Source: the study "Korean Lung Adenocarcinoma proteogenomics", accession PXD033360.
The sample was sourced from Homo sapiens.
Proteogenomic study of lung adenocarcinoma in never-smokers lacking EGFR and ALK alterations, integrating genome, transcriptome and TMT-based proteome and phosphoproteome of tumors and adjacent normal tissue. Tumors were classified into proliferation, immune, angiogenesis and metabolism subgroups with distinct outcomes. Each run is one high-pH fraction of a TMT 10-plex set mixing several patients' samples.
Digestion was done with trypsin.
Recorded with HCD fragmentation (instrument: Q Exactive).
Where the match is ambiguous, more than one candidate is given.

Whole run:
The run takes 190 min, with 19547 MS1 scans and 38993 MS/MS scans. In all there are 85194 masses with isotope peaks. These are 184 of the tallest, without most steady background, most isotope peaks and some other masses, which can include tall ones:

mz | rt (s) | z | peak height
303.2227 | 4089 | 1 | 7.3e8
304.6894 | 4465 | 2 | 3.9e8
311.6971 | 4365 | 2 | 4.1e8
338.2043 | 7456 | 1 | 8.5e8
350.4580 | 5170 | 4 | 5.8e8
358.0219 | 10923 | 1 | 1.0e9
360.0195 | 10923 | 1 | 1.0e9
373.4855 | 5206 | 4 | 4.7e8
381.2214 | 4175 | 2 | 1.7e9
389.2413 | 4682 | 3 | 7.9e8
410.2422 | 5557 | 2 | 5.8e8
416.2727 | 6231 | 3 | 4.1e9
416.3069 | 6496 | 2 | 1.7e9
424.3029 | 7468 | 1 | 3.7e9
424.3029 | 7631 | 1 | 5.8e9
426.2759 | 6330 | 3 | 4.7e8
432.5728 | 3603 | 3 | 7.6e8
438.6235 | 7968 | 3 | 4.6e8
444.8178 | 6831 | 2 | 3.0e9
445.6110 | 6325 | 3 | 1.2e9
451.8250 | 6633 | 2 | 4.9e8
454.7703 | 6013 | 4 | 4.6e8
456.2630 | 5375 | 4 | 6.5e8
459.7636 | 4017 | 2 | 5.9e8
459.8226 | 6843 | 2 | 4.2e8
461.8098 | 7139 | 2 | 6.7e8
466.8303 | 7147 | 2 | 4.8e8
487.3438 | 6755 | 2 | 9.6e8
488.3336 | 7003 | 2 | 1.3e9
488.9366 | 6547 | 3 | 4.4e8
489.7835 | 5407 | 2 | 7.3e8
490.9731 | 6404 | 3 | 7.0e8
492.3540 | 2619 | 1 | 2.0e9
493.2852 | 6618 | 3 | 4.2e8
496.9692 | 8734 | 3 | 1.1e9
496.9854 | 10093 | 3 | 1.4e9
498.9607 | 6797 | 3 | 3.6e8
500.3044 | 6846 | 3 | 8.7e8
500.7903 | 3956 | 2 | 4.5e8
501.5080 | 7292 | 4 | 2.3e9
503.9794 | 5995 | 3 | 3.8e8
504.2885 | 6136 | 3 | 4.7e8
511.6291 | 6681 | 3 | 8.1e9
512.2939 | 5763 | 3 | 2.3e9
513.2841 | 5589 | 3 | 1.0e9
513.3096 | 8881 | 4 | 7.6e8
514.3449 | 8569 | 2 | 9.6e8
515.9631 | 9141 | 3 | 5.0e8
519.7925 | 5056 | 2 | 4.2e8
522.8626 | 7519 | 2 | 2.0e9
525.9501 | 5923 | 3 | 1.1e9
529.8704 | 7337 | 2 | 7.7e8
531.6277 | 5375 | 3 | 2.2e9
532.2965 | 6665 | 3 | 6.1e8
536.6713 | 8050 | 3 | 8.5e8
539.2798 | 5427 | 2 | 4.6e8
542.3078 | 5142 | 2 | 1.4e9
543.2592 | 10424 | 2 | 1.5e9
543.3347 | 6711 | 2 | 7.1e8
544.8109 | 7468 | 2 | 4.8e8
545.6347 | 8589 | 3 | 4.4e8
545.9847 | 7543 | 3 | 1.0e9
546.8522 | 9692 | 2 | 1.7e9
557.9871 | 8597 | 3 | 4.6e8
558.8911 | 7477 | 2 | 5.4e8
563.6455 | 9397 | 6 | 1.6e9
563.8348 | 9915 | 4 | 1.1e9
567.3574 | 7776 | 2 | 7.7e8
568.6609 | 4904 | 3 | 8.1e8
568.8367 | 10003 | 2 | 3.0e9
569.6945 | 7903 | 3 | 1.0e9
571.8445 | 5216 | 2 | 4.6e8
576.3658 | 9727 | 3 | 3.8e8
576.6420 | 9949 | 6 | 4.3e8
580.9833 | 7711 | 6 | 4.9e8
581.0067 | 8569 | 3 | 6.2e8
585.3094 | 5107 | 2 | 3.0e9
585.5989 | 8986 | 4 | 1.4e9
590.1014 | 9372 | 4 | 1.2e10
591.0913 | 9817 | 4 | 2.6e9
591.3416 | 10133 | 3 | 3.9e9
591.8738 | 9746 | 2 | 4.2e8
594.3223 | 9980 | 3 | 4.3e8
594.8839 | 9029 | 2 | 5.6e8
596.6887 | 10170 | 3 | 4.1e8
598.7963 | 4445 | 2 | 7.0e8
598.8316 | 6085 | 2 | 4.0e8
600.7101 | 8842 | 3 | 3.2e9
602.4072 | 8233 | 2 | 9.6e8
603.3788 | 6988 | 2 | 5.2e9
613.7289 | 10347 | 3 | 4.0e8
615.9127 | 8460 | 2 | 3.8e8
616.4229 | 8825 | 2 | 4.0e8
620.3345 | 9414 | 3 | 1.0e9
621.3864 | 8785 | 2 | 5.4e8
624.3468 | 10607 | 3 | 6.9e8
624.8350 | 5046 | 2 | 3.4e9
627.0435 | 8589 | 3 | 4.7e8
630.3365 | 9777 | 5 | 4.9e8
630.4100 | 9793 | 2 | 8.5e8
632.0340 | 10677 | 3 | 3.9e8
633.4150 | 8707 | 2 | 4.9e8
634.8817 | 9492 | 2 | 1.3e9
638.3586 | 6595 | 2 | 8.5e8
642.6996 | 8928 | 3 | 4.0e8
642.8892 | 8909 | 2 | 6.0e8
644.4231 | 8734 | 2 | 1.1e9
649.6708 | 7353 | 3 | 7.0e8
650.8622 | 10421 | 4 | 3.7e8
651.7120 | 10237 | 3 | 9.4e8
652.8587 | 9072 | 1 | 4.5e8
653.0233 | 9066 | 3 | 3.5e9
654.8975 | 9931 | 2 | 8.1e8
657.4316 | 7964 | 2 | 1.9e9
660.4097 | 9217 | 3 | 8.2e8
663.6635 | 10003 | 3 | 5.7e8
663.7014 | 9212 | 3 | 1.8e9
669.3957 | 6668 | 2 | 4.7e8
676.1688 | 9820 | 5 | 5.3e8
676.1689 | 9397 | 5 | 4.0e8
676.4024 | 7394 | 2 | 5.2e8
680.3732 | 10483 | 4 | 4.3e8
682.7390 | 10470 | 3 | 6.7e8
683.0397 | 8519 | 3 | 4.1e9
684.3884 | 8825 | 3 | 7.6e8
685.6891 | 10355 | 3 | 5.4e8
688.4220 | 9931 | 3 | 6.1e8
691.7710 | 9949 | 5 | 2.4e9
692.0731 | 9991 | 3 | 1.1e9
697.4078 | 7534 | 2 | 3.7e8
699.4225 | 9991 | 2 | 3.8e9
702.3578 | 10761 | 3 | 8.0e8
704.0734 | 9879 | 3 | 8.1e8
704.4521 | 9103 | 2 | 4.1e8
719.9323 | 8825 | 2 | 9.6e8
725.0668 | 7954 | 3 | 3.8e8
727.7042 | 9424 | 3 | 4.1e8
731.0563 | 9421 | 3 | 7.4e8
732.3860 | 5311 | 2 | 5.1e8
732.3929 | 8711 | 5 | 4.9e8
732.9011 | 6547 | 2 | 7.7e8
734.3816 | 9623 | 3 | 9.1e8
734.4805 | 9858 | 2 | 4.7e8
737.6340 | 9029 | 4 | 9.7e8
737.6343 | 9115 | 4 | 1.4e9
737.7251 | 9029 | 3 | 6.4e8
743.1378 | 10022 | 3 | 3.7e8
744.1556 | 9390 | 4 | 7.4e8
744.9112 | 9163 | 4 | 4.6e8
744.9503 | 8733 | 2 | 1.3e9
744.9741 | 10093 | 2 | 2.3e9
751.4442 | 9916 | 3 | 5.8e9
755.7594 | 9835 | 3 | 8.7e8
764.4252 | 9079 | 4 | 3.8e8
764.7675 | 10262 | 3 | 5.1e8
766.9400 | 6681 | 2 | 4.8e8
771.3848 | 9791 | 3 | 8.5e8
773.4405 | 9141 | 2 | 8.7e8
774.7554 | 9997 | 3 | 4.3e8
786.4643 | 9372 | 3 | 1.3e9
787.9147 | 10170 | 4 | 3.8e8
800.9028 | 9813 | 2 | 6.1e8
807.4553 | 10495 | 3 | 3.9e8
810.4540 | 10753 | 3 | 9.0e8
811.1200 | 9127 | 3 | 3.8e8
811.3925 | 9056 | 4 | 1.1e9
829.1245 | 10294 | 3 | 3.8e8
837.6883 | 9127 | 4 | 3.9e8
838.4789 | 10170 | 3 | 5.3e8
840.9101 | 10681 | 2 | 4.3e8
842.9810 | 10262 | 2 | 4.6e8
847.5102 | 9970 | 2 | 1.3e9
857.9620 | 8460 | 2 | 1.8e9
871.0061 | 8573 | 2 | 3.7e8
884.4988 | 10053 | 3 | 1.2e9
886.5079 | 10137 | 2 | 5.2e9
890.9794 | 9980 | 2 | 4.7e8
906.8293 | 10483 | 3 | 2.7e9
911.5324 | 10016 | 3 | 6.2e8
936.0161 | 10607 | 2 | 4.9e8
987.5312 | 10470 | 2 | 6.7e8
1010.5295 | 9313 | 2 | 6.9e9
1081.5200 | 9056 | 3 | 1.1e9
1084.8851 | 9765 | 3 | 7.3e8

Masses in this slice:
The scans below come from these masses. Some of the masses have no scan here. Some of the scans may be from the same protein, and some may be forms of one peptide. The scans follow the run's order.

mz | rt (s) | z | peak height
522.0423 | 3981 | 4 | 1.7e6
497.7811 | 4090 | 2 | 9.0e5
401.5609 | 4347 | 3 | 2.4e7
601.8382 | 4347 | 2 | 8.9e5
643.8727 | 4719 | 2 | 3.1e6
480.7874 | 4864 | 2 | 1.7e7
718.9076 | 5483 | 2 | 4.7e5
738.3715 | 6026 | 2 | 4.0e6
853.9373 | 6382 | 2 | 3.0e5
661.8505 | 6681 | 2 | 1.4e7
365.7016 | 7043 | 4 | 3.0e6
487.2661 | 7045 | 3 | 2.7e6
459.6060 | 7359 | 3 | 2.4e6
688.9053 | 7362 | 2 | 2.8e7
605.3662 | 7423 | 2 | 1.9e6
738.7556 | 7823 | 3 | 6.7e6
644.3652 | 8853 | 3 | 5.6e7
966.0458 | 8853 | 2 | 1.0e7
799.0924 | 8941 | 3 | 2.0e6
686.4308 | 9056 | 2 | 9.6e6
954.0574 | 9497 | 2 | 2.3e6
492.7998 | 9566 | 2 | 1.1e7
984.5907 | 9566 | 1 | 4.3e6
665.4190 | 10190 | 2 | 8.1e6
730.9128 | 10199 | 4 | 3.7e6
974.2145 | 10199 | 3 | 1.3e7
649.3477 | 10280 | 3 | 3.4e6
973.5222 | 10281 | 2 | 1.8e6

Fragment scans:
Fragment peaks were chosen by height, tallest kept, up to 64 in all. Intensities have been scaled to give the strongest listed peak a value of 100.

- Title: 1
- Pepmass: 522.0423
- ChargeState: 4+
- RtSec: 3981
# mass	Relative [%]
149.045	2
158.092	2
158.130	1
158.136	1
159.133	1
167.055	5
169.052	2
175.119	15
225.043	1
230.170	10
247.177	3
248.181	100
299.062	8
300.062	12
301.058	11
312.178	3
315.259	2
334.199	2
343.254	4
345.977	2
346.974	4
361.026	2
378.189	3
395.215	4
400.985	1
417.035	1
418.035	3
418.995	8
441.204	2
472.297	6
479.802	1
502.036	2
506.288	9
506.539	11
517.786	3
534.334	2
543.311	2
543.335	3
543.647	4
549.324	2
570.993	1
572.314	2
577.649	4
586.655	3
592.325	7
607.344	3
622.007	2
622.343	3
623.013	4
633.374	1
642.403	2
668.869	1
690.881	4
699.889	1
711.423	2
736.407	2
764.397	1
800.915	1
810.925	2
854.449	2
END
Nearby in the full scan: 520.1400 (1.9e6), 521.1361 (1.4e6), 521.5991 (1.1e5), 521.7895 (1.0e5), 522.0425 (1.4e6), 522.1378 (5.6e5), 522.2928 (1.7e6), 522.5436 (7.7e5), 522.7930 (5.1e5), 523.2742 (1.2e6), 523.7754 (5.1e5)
Peptide call: unassigned

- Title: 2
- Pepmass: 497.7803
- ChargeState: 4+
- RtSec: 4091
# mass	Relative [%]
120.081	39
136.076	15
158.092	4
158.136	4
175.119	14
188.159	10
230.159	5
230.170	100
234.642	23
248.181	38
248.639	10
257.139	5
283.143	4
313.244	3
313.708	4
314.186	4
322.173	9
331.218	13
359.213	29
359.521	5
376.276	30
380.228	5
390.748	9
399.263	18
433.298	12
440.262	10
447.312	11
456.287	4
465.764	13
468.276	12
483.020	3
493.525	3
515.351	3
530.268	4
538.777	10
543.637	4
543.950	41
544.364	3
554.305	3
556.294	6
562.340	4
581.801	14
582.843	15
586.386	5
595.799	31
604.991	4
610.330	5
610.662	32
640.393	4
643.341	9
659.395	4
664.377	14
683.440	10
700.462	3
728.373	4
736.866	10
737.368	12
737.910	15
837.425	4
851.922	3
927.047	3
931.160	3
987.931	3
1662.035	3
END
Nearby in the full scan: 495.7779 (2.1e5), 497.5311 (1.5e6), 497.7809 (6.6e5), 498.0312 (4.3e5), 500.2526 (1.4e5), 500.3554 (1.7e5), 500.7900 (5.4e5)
Peptide call: [TMT6plex]-EHFYNRNPPARK[TMT6plex] with an M+1 precursor (0.99)
Protein: Polypeptide N-acetylgalactosaminyltransferase 4 (GALNT4, Q8N4A0)
Peak identities:
mz,ion
376.276,y1
700.462,y4
399.263,y5++
456.287,y6++
543.637,y11+++
359.213,b1
248.639,b2++
643.341,b3
322.173,b3++
538.777,b6++
359.521,b6+++
595.799,b7++
728.373,b10++
515.351,y2-NH3
586.386,y3-NH3
683.440,y4-NH3
390.748,y5-NH3++
582.843,y8-NH3++
664.377,y9-NH3++
737.910,y10-NH3++
530.268,b6-NH3++
331.218,a1
468.276,a2
120.081,immonium F
136.076,immonium Y
230.170,tag ion

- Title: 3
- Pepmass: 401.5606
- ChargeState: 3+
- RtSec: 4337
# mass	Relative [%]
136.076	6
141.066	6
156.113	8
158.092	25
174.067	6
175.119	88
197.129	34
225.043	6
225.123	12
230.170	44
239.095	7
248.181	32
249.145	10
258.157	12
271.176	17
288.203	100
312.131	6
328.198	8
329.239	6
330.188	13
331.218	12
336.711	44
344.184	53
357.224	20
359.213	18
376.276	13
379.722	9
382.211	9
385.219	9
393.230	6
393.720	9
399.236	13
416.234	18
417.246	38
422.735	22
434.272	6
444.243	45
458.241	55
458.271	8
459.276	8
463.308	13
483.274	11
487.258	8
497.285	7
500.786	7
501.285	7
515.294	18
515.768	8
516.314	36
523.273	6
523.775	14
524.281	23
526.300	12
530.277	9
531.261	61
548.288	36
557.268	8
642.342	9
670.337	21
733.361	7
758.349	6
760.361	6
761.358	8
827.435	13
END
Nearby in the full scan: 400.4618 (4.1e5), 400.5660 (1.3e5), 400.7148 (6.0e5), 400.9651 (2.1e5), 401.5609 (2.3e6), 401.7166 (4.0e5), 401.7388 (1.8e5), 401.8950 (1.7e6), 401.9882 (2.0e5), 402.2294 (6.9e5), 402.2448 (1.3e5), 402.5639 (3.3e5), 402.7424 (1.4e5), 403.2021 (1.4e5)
Peptide call: [TMT6plex]-EGDRVEIR (0.99)
Protein: Cell surface glycoprotein MUC18 (MCAM, P43121)
Peak identities:
mz,ion
175.119,y1
288.203,y2
417.246,y3
516.314,y4
336.711,y5++
422.735,y7++
359.213,b1
416.234,b2
531.261,b3
344.184,b4++
393.720,b5++
458.241,b6++
158.092,y1-NH3
271.176,y2-NH3
399.236,y3-H2O
328.198,y5-NH3++
385.219,y6-H2O++
827.435,y7-NH3
670.337,b4-NH3
331.218,a1
230.170,tag ion

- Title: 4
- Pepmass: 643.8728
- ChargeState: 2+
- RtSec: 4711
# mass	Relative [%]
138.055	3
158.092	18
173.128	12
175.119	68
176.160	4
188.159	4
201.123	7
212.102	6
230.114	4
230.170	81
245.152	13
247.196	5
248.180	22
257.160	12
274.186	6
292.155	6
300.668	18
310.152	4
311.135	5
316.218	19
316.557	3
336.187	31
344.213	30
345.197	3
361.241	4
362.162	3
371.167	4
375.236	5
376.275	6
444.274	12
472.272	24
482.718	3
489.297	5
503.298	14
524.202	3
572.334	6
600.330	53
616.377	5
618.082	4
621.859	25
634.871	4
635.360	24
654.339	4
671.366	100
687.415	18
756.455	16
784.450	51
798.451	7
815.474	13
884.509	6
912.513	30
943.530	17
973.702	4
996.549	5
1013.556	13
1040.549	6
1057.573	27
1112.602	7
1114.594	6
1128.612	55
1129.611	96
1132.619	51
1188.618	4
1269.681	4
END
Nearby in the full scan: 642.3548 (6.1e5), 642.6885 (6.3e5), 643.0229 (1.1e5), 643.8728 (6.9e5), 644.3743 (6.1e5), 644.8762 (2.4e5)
Peptide call: [TMT6plex]-NQQAIQTVR (0.99)
Protein: Pleckstrin homology-like domain family A member 3 (PHLDA3, Q9Y5J5)
Peak identities:
mz,ion
175.119,y1
274.186,y2
375.236,y3
503.298,y4
616.377,y5
687.415,y6
815.474,y7
943.530,y8
344.213,b1
472.272,b2
600.330,b3
671.366,b4
784.450,b5
912.513,b6
1013.556,b7
158.092,y1-NH3
257.160,y2-NH3
798.451,y7-NH3
654.339,b4-NH3
316.218,a1
444.274,a2
572.334,a3
756.455,a5
634.871,precursor-H2O++
635.360,precursor-NH3++
173.128,int(TV-CO)
201.123,int(TV)
212.102,int(QT-H2O)
230.114,int(QT)
230.170,tag ion

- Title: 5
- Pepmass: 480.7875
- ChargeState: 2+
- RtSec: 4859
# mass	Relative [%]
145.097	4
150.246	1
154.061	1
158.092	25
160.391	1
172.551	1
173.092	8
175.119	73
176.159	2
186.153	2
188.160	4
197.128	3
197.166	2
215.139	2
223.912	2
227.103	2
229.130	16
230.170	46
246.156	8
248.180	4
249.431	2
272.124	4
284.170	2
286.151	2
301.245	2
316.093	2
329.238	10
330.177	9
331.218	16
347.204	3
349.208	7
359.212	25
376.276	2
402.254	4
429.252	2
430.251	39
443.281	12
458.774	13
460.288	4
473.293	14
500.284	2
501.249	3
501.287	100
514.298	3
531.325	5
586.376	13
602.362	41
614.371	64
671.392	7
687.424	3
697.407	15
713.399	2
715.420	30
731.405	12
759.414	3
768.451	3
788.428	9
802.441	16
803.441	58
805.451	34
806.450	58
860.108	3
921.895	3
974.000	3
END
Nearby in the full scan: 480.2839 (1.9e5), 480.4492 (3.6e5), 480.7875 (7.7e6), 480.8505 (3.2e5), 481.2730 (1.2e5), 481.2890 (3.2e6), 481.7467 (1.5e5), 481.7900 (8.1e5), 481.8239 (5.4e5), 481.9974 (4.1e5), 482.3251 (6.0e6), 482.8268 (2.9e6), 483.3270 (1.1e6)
Peptide call: [TMT6plex]-EAALTAR (0.99)
Protein: Complement component C1q receptor (CD93, Q9NPY3)
Peak identities:
mz,ion
175.119,y1
246.156,y2
347.204,y3
460.288,y4
531.325,y5
602.362,y6
359.212,b1
430.251,b2
501.287,b3
614.371,b4
715.420,b5
158.092,y1-NH3
229.130,y2-NH3
330.177,y3-NH3
514.298,y5-NH3
697.407,b5-H2O
768.451,b6-H2O
331.218,a1
402.254,a2
473.293,a3
586.376,a4
687.424,a5
145.097,int(TA-CO)
173.092,int(TA)
197.128,int(LT-H2O)
215.139,int(LT)
230.170,tag ion

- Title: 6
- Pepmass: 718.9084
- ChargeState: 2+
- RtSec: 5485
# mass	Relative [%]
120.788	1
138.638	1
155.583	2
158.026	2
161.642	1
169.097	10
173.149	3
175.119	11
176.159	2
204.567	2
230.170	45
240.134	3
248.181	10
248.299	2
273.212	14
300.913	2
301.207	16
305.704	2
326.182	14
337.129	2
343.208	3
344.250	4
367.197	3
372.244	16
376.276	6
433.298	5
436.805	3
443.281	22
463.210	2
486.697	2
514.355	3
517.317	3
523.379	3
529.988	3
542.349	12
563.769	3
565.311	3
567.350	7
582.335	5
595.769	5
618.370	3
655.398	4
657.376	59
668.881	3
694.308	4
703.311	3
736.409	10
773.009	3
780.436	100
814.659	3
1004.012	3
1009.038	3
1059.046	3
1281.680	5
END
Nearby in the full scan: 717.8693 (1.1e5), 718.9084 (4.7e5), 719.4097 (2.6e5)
Peptide call: [TMT6plex]-AAAVDPTPAAPAR (0.85)
Protein: Alpha-tubulin N-acetyltransferase 1 (ATAT1, Q5SQI0)
Peak identities:
mz,ion
175.119,y1
343.208,y3
582.335,y6
780.436,y8
301.207,b1
372.244,b2
443.281,b3
542.349,b4
657.376,b5
326.182,y3-NH3
565.311,y6-NH3
273.212,a1
344.250,a2
514.355,a4
169.097,int(PA)
240.134,int(PAA)
367.197,int(PTPA)
230.170,tag ion

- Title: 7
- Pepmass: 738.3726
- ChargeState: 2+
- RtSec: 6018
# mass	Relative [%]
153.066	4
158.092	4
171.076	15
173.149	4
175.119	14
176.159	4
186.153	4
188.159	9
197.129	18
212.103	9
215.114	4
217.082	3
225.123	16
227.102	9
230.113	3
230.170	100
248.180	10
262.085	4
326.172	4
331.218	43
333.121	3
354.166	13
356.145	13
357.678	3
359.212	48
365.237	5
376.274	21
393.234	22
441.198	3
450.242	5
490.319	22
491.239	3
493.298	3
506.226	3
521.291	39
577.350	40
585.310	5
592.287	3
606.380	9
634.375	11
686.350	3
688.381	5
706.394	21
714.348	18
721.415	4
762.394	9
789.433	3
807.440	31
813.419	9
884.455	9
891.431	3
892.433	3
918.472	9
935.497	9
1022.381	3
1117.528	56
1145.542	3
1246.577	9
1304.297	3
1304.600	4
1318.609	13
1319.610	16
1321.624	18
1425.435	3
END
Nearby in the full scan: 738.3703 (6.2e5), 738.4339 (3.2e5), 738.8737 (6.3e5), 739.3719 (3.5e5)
Peptide call: [TMT6plex]-EPEEVATC[Carbamidomethyl]VGR (0.99)
Protein: Cell surface glycoprotein MUC18 (MCAM, P43121)
Peak identities:
mz,ion
175.119,y1
491.239,y4
592.287,y5
762.394,y7
891.431,y8
1117.528,y10
359.212,b1
585.310,b3
714.348,b4
813.419,b5
884.455,b6
1145.542,b8
158.092,y1-NH3
215.114,y2-NH3
331.218,a1
333.121,int(ATC[Carbamidomethyl])
356.145,int(PEE)
230.170,tag ion
892.433,y8 M+1

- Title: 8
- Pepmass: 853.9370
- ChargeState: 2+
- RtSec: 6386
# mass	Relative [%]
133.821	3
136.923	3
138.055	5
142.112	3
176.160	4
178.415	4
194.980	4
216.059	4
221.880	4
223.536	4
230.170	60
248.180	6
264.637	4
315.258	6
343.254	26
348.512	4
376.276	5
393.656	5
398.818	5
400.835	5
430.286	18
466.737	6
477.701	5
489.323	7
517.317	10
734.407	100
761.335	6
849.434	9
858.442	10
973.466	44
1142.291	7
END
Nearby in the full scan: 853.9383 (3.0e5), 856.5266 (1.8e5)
Peptide call: [TMT6plex]-LSSPEDDPTC[Carbamidomethyl]K[TMT6plex] (0.99)
Protein: Dipeptidyl peptidase 8 (DPP8, Q6V1X1)
Peak identities:
mz,ion
376.276,y1
734.407,y4
849.434,y5
343.254,b1
430.286,b2
517.317,b3
858.442,b6
973.466,b7
315.258,a1
489.323,a3
230.170,tag ion

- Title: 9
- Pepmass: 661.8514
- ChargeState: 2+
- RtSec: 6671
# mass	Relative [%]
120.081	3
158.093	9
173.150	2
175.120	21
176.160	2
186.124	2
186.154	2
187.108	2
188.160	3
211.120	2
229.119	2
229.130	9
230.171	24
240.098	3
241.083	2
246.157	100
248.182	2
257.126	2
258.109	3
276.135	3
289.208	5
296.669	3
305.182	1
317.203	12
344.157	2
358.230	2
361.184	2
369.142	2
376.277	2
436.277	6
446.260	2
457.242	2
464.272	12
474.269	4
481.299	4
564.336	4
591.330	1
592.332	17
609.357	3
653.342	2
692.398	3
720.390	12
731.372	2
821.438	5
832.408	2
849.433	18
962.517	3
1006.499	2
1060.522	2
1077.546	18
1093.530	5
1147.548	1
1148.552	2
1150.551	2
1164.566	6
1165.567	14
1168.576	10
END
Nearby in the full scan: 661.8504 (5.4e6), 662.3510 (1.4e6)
Peptide call: [TMT6plex]-SFQQELDAR (0.99)
Protein: Translin-associated protein X (TSNAX, Q99598)
Peak identities:
mz,ion
175.120,y1
246.157,y2
361.184,y3
474.269,y4
731.372,y6
1006.499,y8
317.203,b1
464.272,b2
592.332,b3
720.390,b4
849.433,b5
962.517,b6
1077.546,b7
158.093,y1-NH3
229.130,y2-NH3
344.157,y3-NH3
457.242,y4-NH3
446.260,b2-H2O
832.408,b5-NH3
1060.522,b7-NH3
289.208,a1
436.277,a2
564.336,a3
692.398,a4
821.438,a5
653.342,precursor-NH3++
229.119,int(LD)
240.098,int(QE-H2O)
257.126,int(QQ)
258.109,int(QE)
276.135,int(FQ)
120.081,immonium F
230.171,tag ion

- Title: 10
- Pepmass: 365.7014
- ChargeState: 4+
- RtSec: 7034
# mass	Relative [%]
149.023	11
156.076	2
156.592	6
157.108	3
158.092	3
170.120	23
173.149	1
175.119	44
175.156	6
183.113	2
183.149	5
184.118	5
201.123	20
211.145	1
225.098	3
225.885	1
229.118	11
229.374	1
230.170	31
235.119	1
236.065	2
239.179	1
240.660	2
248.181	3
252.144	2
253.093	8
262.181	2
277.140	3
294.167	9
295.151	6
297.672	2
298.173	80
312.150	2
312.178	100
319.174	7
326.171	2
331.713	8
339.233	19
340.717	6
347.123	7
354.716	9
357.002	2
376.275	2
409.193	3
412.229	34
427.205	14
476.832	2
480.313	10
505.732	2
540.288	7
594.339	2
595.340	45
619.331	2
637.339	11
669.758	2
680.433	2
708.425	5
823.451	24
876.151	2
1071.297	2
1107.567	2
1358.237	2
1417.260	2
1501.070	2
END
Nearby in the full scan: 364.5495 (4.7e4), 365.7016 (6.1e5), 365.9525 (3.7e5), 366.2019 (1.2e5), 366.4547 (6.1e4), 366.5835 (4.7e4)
Peptide call: [TMT6plex]-HLDLDPLDHR (0.99)
Protein: [F-actin]-monooxygenase MICAL2 (MICAL2, O94851)
Peak identities:
mz,ion
175.119,y1
312.178,y2
156.592,y2++
427.205,y3
540.288,y4
637.339,y5
319.174,y5++
184.118,b1++
480.313,b2
240.660,b2++
595.340,b3
298.173,b3++
708.425,b4
354.716,b4++
823.451,b5
412.229,b5++
157.108,y1-H2O
158.092,y1-NH3
294.167,y2-H2O
295.151,y2-NH3
409.193,y3-H2O
619.331,y5-H2O
339.233,a1
680.433,a4
183.149,int(PL-CO)
201.123,int(LD-CO)
211.145,int(PL)
225.098,int(DH-CO)
229.118,int(LD)
253.093,int(DH)
326.171,int(LDP)
230.170,tag ion

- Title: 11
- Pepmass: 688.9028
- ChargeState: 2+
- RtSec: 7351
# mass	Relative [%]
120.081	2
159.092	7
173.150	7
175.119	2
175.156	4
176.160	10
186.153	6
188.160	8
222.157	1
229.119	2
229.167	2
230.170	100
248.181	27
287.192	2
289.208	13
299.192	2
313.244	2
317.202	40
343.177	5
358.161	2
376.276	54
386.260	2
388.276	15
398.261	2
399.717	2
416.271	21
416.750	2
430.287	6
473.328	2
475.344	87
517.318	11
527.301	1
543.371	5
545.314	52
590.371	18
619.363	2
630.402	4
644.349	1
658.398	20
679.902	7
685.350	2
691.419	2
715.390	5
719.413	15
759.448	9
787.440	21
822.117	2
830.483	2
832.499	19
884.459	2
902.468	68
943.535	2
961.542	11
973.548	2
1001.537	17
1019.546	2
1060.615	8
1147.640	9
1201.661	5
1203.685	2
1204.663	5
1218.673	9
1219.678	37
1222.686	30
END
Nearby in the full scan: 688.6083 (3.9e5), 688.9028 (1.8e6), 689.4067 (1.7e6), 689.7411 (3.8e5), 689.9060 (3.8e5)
Peptide call: [TMT6plex]-SVELEDVK[TMT6plex] (0.99)
Protein: AP-1 complex subunit mu-2 (AP1M2, Q9Y6Q5) (or a close relative)
Peak identities:
mz,ion
376.276,y1
475.344,y2
590.371,y3
719.413,y4
832.499,y5
416.750,y5++
961.542,y6
1060.615,y7
317.202,b1
416.271,b2
545.314,b3
658.398,b4
787.440,b5
902.468,b6
1001.537,b7
943.535,y6-H2O
398.261,b2-H2O
527.301,b3-H2O
884.459,b6-H2O
289.208,a1
388.276,a2
517.318,a3
630.402,a4
759.448,a5
679.902,precursor-H2O++
229.119,int(VE)
358.161,int(LED)
230.170,tag ion

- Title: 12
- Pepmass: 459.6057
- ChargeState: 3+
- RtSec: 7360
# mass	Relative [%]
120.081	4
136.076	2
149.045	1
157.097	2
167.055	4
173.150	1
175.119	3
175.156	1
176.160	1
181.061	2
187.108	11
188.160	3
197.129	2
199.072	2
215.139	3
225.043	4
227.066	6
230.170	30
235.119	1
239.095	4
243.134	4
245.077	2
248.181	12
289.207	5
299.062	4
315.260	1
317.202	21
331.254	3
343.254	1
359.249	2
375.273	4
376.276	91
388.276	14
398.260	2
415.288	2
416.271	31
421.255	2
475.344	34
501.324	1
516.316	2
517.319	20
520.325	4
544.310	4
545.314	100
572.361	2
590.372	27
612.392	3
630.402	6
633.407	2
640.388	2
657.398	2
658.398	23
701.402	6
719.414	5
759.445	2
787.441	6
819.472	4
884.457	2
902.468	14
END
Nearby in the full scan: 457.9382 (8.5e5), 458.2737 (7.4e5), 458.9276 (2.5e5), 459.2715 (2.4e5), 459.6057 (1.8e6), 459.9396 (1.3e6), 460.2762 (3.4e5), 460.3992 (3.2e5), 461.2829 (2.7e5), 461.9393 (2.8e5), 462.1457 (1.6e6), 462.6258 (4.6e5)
Same neutral mass as scan 11, in a different charge state and at about the same time. Shared peaks include that scan's b3, b4, b5, b6, y1, y2, y3 and y4.
Peptide call: [TMT6plex]-SVELEDVK[TMT6plex] (0.99)
Protein: AP-1 complex subunit mu-2 (AP1M2, Q9Y6Q5) (or a close relative)
Peak identities:
mz,ion
376.276,y1
475.344,y2
590.372,y3
719.414,y4
317.202,b1
416.271,b2
545.314,b3
658.398,b4
787.441,b5
902.468,b6
359.249,y1-NH3
572.361,y3-H2O
701.402,y4-H2O
398.260,b2-H2O
640.388,b4-H2O
884.457,b6-H2O
289.207,a1
388.276,a2
517.319,a3
630.402,a4
759.445,a5
215.139,int(EL-CO)
227.066,int(ED-H2O)
243.134,int(EL)
245.077,int(ED)
230.170,tag ion

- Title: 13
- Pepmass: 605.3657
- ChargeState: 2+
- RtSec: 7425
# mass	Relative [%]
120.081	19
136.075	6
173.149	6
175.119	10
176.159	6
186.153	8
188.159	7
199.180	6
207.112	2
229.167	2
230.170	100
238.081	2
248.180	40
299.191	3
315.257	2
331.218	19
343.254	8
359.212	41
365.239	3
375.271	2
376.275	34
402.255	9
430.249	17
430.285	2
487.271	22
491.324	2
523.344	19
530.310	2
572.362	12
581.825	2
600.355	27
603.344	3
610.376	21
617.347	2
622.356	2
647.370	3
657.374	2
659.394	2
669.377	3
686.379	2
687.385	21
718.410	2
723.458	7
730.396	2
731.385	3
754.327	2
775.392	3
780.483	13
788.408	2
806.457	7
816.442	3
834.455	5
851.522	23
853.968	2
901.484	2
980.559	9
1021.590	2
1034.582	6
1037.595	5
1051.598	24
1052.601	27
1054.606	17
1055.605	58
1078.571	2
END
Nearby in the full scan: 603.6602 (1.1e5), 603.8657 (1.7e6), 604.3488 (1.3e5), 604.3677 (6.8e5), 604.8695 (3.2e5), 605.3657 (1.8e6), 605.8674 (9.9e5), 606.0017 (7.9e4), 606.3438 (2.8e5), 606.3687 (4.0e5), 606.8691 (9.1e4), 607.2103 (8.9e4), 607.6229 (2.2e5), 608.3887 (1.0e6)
Peptide call: [TMT6plex]-EAGLSFK[TMT6plex] (0.99)
Protein: MAGUK p55 subfamily member 7 (MPP7, Q5T2T1)
Peak identities:
mz,ion
376.275,y1
523.344,y2
610.376,y3
723.458,y4
780.483,y5
851.522,y6
359.212,b1
430.249,b2
487.271,b3
600.355,b4
687.385,b5
834.455,b6
669.377,b5-H2O
816.442,b6-H2O
331.218,a1
402.255,a2
572.362,a4
659.394,a5
806.457,a6
120.081,immonium F
230.170,tag ion

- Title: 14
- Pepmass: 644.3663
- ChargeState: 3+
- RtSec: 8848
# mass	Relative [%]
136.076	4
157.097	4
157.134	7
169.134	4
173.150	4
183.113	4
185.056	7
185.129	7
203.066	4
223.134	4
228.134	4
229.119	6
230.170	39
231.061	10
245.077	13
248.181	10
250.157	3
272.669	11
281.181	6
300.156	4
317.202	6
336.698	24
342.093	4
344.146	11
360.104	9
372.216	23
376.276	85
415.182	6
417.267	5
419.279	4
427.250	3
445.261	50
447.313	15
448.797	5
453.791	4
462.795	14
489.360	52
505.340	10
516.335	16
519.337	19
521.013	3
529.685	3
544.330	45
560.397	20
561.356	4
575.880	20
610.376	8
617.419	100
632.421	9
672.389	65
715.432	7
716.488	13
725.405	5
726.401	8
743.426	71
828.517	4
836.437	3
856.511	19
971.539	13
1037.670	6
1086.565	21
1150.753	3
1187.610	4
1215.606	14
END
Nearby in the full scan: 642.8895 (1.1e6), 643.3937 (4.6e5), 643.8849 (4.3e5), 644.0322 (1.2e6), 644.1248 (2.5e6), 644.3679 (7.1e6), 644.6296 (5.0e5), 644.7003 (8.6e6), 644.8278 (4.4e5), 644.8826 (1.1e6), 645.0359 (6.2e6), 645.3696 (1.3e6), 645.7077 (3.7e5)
Peptide call: [TMT6plex]-SQVQALDDEVGALK[TMT6plex] (0.99)
Protein: Multimerin-2 (MMRN2, Q9H8L6)
Peak identities:
mz,ion
376.276,y1
489.360,y2
560.397,y3
617.419,y4
716.488,y5
317.202,b1
445.261,b2
544.330,b3
672.389,b4
743.426,b5
856.511,b6
971.539,b7
1086.565,b8
1215.606,b9
427.250,b2-H2O
726.401,b5-NH3
417.267,a2
516.335,a3
715.432,a5
828.517,a6
1187.610,a9
157.097,int(VG)
157.134,int(AL-CO)
185.129,int(AL)
203.066,int(DD-CO)
228.134,int(QV)
229.119,int(LD)
231.061,int(DD)
245.077,int(DE)
300.156,int(ALD)
342.093,int(DDE-H2O)
344.146,int(LDD)
360.104,int(DDE)
415.182,int(ALDD)
230.170,tag ion

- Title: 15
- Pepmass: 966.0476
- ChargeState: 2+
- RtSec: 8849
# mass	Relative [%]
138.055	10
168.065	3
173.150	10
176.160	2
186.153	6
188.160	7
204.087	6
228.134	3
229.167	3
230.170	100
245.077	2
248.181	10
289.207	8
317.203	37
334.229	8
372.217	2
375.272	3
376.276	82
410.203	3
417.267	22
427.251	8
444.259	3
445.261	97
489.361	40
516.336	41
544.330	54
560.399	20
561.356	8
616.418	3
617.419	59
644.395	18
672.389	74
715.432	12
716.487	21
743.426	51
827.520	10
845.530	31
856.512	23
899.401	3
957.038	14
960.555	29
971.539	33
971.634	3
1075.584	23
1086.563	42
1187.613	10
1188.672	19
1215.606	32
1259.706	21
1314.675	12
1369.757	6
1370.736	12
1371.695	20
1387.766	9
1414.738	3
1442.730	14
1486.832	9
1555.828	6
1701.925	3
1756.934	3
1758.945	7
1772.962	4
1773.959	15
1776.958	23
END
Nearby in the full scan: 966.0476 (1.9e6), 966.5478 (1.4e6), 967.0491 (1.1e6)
The same neutral mass as scan 14, in a different charge state and at about the same time. Shared peaks include that scan's b7, b8, b9, y1, y2, y3, y4 and y5.
Peptide call: [TMT6plex]-SQVQALDDEVGALK[TMT6plex] (0.99)
Protein: Multimerin-2 (MMRN2, Q9H8L6)
Peak identities:
mz,ion
376.276,y1
489.361,y2
560.399,y3
617.419,y4
716.487,y5
845.530,y6
960.555,y7
1075.584,y8
1188.672,y9
1259.706,y10
1387.766,y11
1486.832,y12
317.203,b1
445.261,b2
544.330,b3
672.389,b4
743.426,b5
856.512,b6
971.539,b7
1086.563,b8
1215.606,b9
1314.675,b10
1371.695,b11
1442.730,b12
1555.828,b13
827.520,y6-H2O
1369.757,y11-H2O
1370.736,y11-NH3
427.251,b2-H2O
289.207,a1
417.267,a2
516.336,a3
644.395,a4
715.432,a5
1187.613,a9
1414.738,a12
957.038,precursor-H2O++
228.134,int(QV)
245.077,int(DE)
230.170,tag ion

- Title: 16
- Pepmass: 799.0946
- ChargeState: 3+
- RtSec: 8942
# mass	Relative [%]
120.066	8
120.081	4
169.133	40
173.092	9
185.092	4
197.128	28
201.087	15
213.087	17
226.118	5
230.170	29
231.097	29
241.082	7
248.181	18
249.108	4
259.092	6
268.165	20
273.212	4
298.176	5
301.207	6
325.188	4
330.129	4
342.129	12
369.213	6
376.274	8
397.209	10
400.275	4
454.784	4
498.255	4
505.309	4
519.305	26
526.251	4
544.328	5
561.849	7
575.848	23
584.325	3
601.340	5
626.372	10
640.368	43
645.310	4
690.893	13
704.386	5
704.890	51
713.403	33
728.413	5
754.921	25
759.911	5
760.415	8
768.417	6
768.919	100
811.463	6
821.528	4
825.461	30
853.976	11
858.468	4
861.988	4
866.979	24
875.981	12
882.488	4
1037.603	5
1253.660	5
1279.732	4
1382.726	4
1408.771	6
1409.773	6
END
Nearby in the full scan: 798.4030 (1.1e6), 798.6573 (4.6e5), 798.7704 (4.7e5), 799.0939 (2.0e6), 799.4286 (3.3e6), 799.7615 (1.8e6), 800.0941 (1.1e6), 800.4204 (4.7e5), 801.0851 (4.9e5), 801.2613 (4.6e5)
Peptide call: [TMT6plex]-AYK[TMT6plex]SELEEQLTPVAEET (0.99)
Protein: Apolipoprotein E (APOE, P02649)
Peak identities:
mz,ion
120.066,y1
249.108,y2
645.310,y6
301.207,b1
821.528,b3
454.784,b4++
1037.603,b5
519.305,b5++
575.848,b6++
1279.732,b7
640.368,b7++
1408.771,b8
704.890,b8++
768.919,b9++
825.461,b10++
875.981,b11++
231.097,y2-H2O
759.911,b9-H2O++
866.979,b11-H2O++
273.212,a1
169.133,int(PV-CO)
173.092,int(AE-CO)
197.128,int(PV)
201.087,int(AE)
241.082,int(EE-H2O)
259.092,int(EE)
268.165,int(PVA)
298.176,int(TPV)
330.129,int(AEE)
369.213,int(TPVA)
397.209,int(PVAE)
526.251,int(PVAEE)
230.170,tag ion
760.415,b9-H2O++ M+1
1409.773,b8 M+1

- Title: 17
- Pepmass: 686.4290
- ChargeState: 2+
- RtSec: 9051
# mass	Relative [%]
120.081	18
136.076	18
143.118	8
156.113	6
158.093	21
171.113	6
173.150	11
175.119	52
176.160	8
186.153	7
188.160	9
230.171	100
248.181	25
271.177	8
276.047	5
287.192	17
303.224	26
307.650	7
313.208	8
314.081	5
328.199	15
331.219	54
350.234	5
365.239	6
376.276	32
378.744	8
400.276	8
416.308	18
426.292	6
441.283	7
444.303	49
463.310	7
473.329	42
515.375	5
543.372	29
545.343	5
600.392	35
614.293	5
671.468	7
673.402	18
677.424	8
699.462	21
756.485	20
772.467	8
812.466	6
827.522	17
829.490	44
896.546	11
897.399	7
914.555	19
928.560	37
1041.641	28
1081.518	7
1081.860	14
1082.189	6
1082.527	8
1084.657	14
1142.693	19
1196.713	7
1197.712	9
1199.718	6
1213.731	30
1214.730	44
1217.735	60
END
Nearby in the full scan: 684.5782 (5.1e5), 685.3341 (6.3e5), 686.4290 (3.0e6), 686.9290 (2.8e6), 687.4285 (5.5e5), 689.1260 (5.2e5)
Peptide call: [TMT6plex]-TLVGVGASLGLR (0.99)
Protein: Thymidine phosphorylase (TYMP, P19971)
Peak identities:
mz,ion
175.119,y1
545.343,y5
673.402,y7
772.467,y8
829.490,y9
928.560,y10
1041.641,y11
331.219,b1
444.303,b2
543.372,b3
600.392,b4
699.462,b5
756.485,b6
827.522,b7
914.555,b8
1084.657,b10
158.093,y1-NH3
271.177,y2-NH3
328.199,y3-NH3
441.283,y4-NH3
812.466,y9-NH3
426.292,b2-H2O
896.546,b8-H2O
303.224,a1
416.308,a2
515.375,a3
671.468,a5
677.424,precursor-H2O++
143.118,int(LG-CO)
171.113,int(LG)
230.171,tag ion

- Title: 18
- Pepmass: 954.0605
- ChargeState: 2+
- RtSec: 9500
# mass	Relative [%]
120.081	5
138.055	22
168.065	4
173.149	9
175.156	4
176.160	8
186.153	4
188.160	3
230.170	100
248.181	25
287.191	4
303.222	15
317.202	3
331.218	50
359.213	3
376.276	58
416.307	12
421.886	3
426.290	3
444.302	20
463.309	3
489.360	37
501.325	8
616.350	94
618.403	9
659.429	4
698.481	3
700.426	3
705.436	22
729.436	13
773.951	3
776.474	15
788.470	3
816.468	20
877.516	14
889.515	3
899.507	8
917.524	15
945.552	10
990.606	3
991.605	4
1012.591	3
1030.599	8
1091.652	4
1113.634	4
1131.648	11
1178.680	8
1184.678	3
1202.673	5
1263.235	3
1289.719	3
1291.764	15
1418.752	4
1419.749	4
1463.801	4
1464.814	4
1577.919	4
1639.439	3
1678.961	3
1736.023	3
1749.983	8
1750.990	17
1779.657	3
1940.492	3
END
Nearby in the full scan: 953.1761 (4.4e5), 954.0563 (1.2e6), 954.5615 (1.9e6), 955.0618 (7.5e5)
Peptide call: [TMT6plex]-TIGDLSTLTASEIK[TMT6plex] (0.99)
Protein: Telomere-associated protein RIF1 (RIF1, Q5UIP0)
Peak identities:
mz,ion
376.276,y1
489.360,y2
618.403,y3
705.436,y4
776.474,y5
877.516,y6
990.606,y7
1091.652,y8
1178.680,y9
1291.764,y10
1463.801,y12
331.218,b1
444.302,b2
501.325,b3
616.350,b4
729.436,b5
816.468,b6
917.524,b7
1030.599,b8
1131.648,b9
1202.673,b10
1289.719,b11
1418.752,b12
426.290,b2-H2O
899.507,b7-H2O
1012.591,b8-H2O
1113.634,b9-H2O
1184.678,b10-H2O
303.222,a1
416.307,a2
788.470,a6
889.515,a7
945.552,precursor-NH3++
230.170,tag ion
1419.749,b12 M+1
1464.814,y12 M+1

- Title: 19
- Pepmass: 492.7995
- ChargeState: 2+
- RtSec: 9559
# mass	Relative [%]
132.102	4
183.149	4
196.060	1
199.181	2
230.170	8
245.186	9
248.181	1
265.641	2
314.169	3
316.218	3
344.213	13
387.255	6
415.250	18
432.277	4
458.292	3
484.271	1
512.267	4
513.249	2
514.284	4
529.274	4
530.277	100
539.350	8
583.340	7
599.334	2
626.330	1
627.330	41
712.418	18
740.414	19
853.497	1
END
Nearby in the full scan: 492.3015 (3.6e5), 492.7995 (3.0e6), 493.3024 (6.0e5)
Peptide call: [TMT6plex]-NADPILI (0.99)
Protein: Coronin-1C (CORO1C, Q9ULV4)
Peak identities:
mz,ion
132.102,y1
245.186,y2
344.213,b1
415.250,b2
530.277,b3
627.330,b4
740.414,b5
853.497,b6
512.267,b3-H2O
513.249,b3-NH3
316.218,a1
387.255,a2
599.334,a4
712.418,a5
230.170,tag ion

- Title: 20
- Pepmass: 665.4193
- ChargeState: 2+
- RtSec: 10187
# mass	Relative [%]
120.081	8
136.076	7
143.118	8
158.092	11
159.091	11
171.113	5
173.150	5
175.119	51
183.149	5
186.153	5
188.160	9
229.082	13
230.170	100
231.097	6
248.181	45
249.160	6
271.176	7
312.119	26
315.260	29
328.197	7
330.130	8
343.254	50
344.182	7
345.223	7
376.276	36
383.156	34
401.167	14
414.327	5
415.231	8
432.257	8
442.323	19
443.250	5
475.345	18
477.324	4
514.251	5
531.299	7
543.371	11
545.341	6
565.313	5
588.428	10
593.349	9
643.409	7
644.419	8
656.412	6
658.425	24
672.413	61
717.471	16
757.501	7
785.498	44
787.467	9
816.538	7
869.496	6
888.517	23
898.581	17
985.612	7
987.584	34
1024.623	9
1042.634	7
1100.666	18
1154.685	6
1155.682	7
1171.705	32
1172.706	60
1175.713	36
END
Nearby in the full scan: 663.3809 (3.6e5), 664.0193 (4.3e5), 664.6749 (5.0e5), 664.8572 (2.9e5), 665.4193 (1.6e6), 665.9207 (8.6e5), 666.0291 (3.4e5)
Peptide call: [TMT6plex]-LVTELLSGIR (0.99)
Protein: ATP-binding cassette sub-family C member 10 (ABCC10, Q5T3U5)
Peak identities:
mz,ion
175.119,y1
345.223,y3
432.257,y4
545.341,y5
658.425,y6
787.467,y7
888.517,y8
987.584,y9
343.254,b1
442.323,b2
543.371,b3
672.413,b4
785.498,b5
898.581,b6
985.612,b7
1042.634,b8
158.092,y1-NH3
271.176,y2-NH3
328.197,y3-NH3
415.231,y4-NH3
1024.623,b8-H2O
315.260,a1
414.327,a2
644.419,a4
757.501,a5
656.412,precursor-H2O++
143.118,int(GI-CO)
171.113,int(GI)
231.097,int(TE)
344.182,int(TEL)
443.250,int(VTEL)
230.170,tag ion

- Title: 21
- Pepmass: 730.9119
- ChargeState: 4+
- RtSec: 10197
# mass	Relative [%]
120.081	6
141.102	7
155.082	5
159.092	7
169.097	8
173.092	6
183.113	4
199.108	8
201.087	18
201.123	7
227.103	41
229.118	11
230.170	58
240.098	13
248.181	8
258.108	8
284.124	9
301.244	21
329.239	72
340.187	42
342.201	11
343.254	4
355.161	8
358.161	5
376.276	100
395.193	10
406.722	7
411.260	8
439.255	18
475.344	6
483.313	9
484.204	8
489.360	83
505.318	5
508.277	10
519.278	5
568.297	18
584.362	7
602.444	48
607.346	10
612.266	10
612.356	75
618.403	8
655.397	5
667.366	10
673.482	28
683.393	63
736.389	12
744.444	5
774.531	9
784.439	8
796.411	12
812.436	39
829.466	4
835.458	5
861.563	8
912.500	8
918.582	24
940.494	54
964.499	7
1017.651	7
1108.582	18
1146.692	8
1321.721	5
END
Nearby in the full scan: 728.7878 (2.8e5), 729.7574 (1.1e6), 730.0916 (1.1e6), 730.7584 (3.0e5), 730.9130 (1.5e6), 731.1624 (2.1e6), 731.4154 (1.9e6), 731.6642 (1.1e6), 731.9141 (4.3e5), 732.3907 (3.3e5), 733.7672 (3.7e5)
Peptide call: [TMT6plex]-VPGEAEQPAPELVEVEVGSTALLK[TMT6plex] (0.99)
Protein: Cell surface glycoprotein MUC18 (MCAM, P43121)
Peak identities:
mz,ion
376.276,y1
489.360,y2
602.444,y3
673.482,y4
774.531,y5
861.563,y6
918.582,y7
1017.651,y8
1146.692,y9
329.239,b1
483.313,b3
612.356,b4
683.393,b5
812.436,b6
940.494,b7
1108.582,b9
301.244,a1
584.362,a4
655.397,a5
784.439,a6
912.500,a7
141.102,int(PA-CO)
155.082,int(PG)
169.097,int(PA)
173.092,int(TA)
199.108,int(PE-CO)
201.087,int(EA)
201.123,int(VE-CO)
227.103,int(PE)
229.118,int(VE)
240.098,int(EQ-H2O)
258.108,int(EQ)
284.124,int(PGE)
340.187,int(PEL)
342.201,int(ELV)
355.161,int(EQP)
358.161,int(EVE)
395.193,int(PAPE)
439.255,int(PELV)
484.204,int(PGEAE)
508.277,int(PAPEL)
568.297,int(PELVE)
607.346,int(PAPELV)
612.266,int(PGEAEQ)
667.366,int(PELVEV)
230.170,tag ion

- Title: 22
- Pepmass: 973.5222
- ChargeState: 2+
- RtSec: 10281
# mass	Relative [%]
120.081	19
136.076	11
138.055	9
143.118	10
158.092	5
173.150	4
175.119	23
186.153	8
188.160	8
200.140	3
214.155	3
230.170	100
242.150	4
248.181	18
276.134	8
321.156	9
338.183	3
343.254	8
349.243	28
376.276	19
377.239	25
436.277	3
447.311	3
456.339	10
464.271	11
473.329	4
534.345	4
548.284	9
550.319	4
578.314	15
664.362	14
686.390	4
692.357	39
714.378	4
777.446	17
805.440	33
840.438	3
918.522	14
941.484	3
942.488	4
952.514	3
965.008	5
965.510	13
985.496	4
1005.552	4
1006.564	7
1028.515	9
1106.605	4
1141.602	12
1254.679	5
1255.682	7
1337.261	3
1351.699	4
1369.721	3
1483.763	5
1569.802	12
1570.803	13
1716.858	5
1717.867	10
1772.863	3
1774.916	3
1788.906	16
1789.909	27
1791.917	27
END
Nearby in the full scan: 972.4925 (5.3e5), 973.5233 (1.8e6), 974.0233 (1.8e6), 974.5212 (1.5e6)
Peptide call: [TMT6plex]-FSNNIISTFQNLYR (0.99)
Protein: SR-related and CTD-associated factor 8 (SCAF8, Q9UPN6)
Peak identities:
mz,ion
175.119,y1
338.183,y2
840.438,y6
941.484,y7
1028.515,y8
1141.602,y9
1254.679,y10
1569.802,y13
377.239,b1
464.271,b2
578.314,b3
692.357,b4
805.440,b5
918.522,b6
1005.552,b7
1106.605,b8
158.092,y1-NH3
321.156,y2-NH3
548.284,y4-NH3
1351.699,y11-NH3
349.243,a1
436.277,a2
550.319,a3
664.362,a4
777.446,a5
965.008,precursor-NH3++
276.134,int(FQ)
120.081,immonium F
136.076,immonium Y
230.170,tag ion
942.488,y7 M+1
1255.682,y10 M+1
1570.803,y13 M+1

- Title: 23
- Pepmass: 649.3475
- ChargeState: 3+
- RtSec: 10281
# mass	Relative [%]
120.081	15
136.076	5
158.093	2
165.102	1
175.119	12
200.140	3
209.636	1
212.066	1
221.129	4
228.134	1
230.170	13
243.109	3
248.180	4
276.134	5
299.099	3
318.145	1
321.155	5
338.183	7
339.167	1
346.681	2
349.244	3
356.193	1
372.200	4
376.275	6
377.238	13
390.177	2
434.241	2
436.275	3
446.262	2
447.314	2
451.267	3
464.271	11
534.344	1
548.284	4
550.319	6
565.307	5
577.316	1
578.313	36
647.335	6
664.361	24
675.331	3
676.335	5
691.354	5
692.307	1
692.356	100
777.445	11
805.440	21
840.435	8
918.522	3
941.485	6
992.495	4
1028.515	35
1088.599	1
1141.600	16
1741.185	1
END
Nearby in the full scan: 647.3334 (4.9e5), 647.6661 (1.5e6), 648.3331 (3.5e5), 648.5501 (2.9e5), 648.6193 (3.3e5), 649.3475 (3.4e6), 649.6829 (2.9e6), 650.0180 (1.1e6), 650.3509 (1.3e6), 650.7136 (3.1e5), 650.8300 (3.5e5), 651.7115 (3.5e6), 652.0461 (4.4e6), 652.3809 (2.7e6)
The same neutral mass as scan 22, at another charge and at about the same time. Shared peaks include that scan's b5, b6, y1, y2, y6, y7, y8 and y9.
Peptide call: [TMT6plex]-FSNNIISTFQNLYR (0.99)
Protein: SR-related and CTD-associated factor 8 (SCAF8, Q9UPN6)
Peak identities:
mz,ion
175.119,y1
338.183,y2
451.267,y3
565.307,y4
840.435,y6
941.485,y7
1028.515,y8
1141.600,y9
377.238,b1
464.271,b2
578.313,b3
692.356,b4
805.440,b5
918.522,b6
158.093,y1-NH3
321.155,y2-NH3
434.241,y3-NH3
548.284,y4-NH3
676.335,y5-NH3
446.262,b2-H2O
675.331,b4-NH3
1088.599,b8-H2O
349.244,a1
436.275,a2
550.319,a3
664.361,a4
777.445,a5
200.140,int(NI-CO)
228.134,int(NI)
243.109,int(QN)
276.134,int(FQ)
356.193,int(QNL)
390.177,int(FQN)
120.081,immonium F
136.076,immonium Y
230.170,tag ion

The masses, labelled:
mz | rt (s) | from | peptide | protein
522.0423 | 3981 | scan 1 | unknown | -
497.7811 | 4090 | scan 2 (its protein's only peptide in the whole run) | [TMT6plex]-EHFYNRNPPARK[TMT6plex] with an M+1 precursor | GALNT4 (rests on one peptide)
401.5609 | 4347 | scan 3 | [TMT6plex]-EGDRVEIR | MCAM
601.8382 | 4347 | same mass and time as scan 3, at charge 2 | [TMT6plex]-EGDRVEIR | MCAM
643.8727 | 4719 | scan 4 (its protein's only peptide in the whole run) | [TMT6plex]-NQQAIQTVR | PHLDA3 (rests on one peptide)
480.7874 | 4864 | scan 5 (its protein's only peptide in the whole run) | [TMT6plex]-EAALTAR | CD93 (rests on one peptide)
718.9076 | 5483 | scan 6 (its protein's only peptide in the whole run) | [TMT6plex]-AAAVDPTPAAPAR | ATAT1 (rests on one peptide)
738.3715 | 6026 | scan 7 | [TMT6plex]-EPEEVATC[Carbamidomethyl]VGR | MCAM
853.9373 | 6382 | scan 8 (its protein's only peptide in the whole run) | [TMT6plex]-LSSPEDDPTC[Carbamidomethyl]K[TMT6plex] | DPP8 (rests on one peptide)
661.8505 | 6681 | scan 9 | [TMT6plex]-SFQQELDAR | TSNAX
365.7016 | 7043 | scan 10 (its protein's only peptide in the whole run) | [TMT6plex]-HLDLDPLDHR | MICAL2 (rests on one peptide)
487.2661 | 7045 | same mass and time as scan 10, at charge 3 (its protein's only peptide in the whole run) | [TMT6plex]-HLDLDPLDHR | MICAL2 (rests on one peptide)
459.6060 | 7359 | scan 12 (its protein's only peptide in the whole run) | [TMT6plex]-SVELEDVK[TMT6plex] | AP1M2 (or a close relative) (rests on one peptide)
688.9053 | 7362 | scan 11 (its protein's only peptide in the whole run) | [TMT6plex]-SVELEDVK[TMT6plex] | AP1M2 (or a close relative) (rests on one peptide)
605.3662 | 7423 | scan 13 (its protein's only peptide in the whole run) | [TMT6plex]-EAGLSFK[TMT6plex] | MPP7 (rests on one peptide)
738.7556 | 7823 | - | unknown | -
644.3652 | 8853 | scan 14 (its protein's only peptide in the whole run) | [TMT6plex]-SQVQALDDEVGALK[TMT6plex] | MMRN2 (rests on one peptide)
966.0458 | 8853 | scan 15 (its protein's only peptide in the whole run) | [TMT6plex]-SQVQALDDEVGALK[TMT6plex] | MMRN2 (rests on one peptide)
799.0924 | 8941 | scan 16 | [TMT6plex]-AYK[TMT6plex]SELEEQLTPVAEET | APOE
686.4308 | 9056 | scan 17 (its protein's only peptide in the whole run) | [TMT6plex]-TLVGVGASLGLR | TYMP (rests on one peptide)
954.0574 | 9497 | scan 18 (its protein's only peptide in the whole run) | [TMT6plex]-TIGDLSTLTASEIK[TMT6plex] | RIF1 (rests on one peptide)
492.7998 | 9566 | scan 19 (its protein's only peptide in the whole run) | [TMT6plex]-NADPILI | CORO1C (rests on one peptide)
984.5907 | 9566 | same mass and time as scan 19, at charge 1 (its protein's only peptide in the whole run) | [TMT6plex]-NADPILI | CORO1C (rests on one peptide)
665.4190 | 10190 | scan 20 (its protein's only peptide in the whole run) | [TMT6plex]-LVTELLSGIR | ABCC10 (rests on one peptide)
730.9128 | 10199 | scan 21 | [TMT6plex]-VPGEAEQPAPELVEVEVGSTALLK[TMT6plex] | MCAM
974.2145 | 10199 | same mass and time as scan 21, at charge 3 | [TMT6plex]-VPGEAEQPAPELVEVEVGSTALLK[TMT6plex] | MCAM
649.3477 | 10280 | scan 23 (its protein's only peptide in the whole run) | [TMT6plex]-FSNNIISTFQNLYR | SCAF8 (rests on one peptide)
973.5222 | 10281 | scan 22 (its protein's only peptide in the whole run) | [TMT6plex]-FSNNIISTFQNLYR | SCAF8 (rests on one peptide)

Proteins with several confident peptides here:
- Scans 3, 7 and 21: 3 peptides of Cell surface glycoprotein MUC18 (MCAM, P43121). These scans cover residues 24-47, 154-164 and 264-271 of its 646 residues.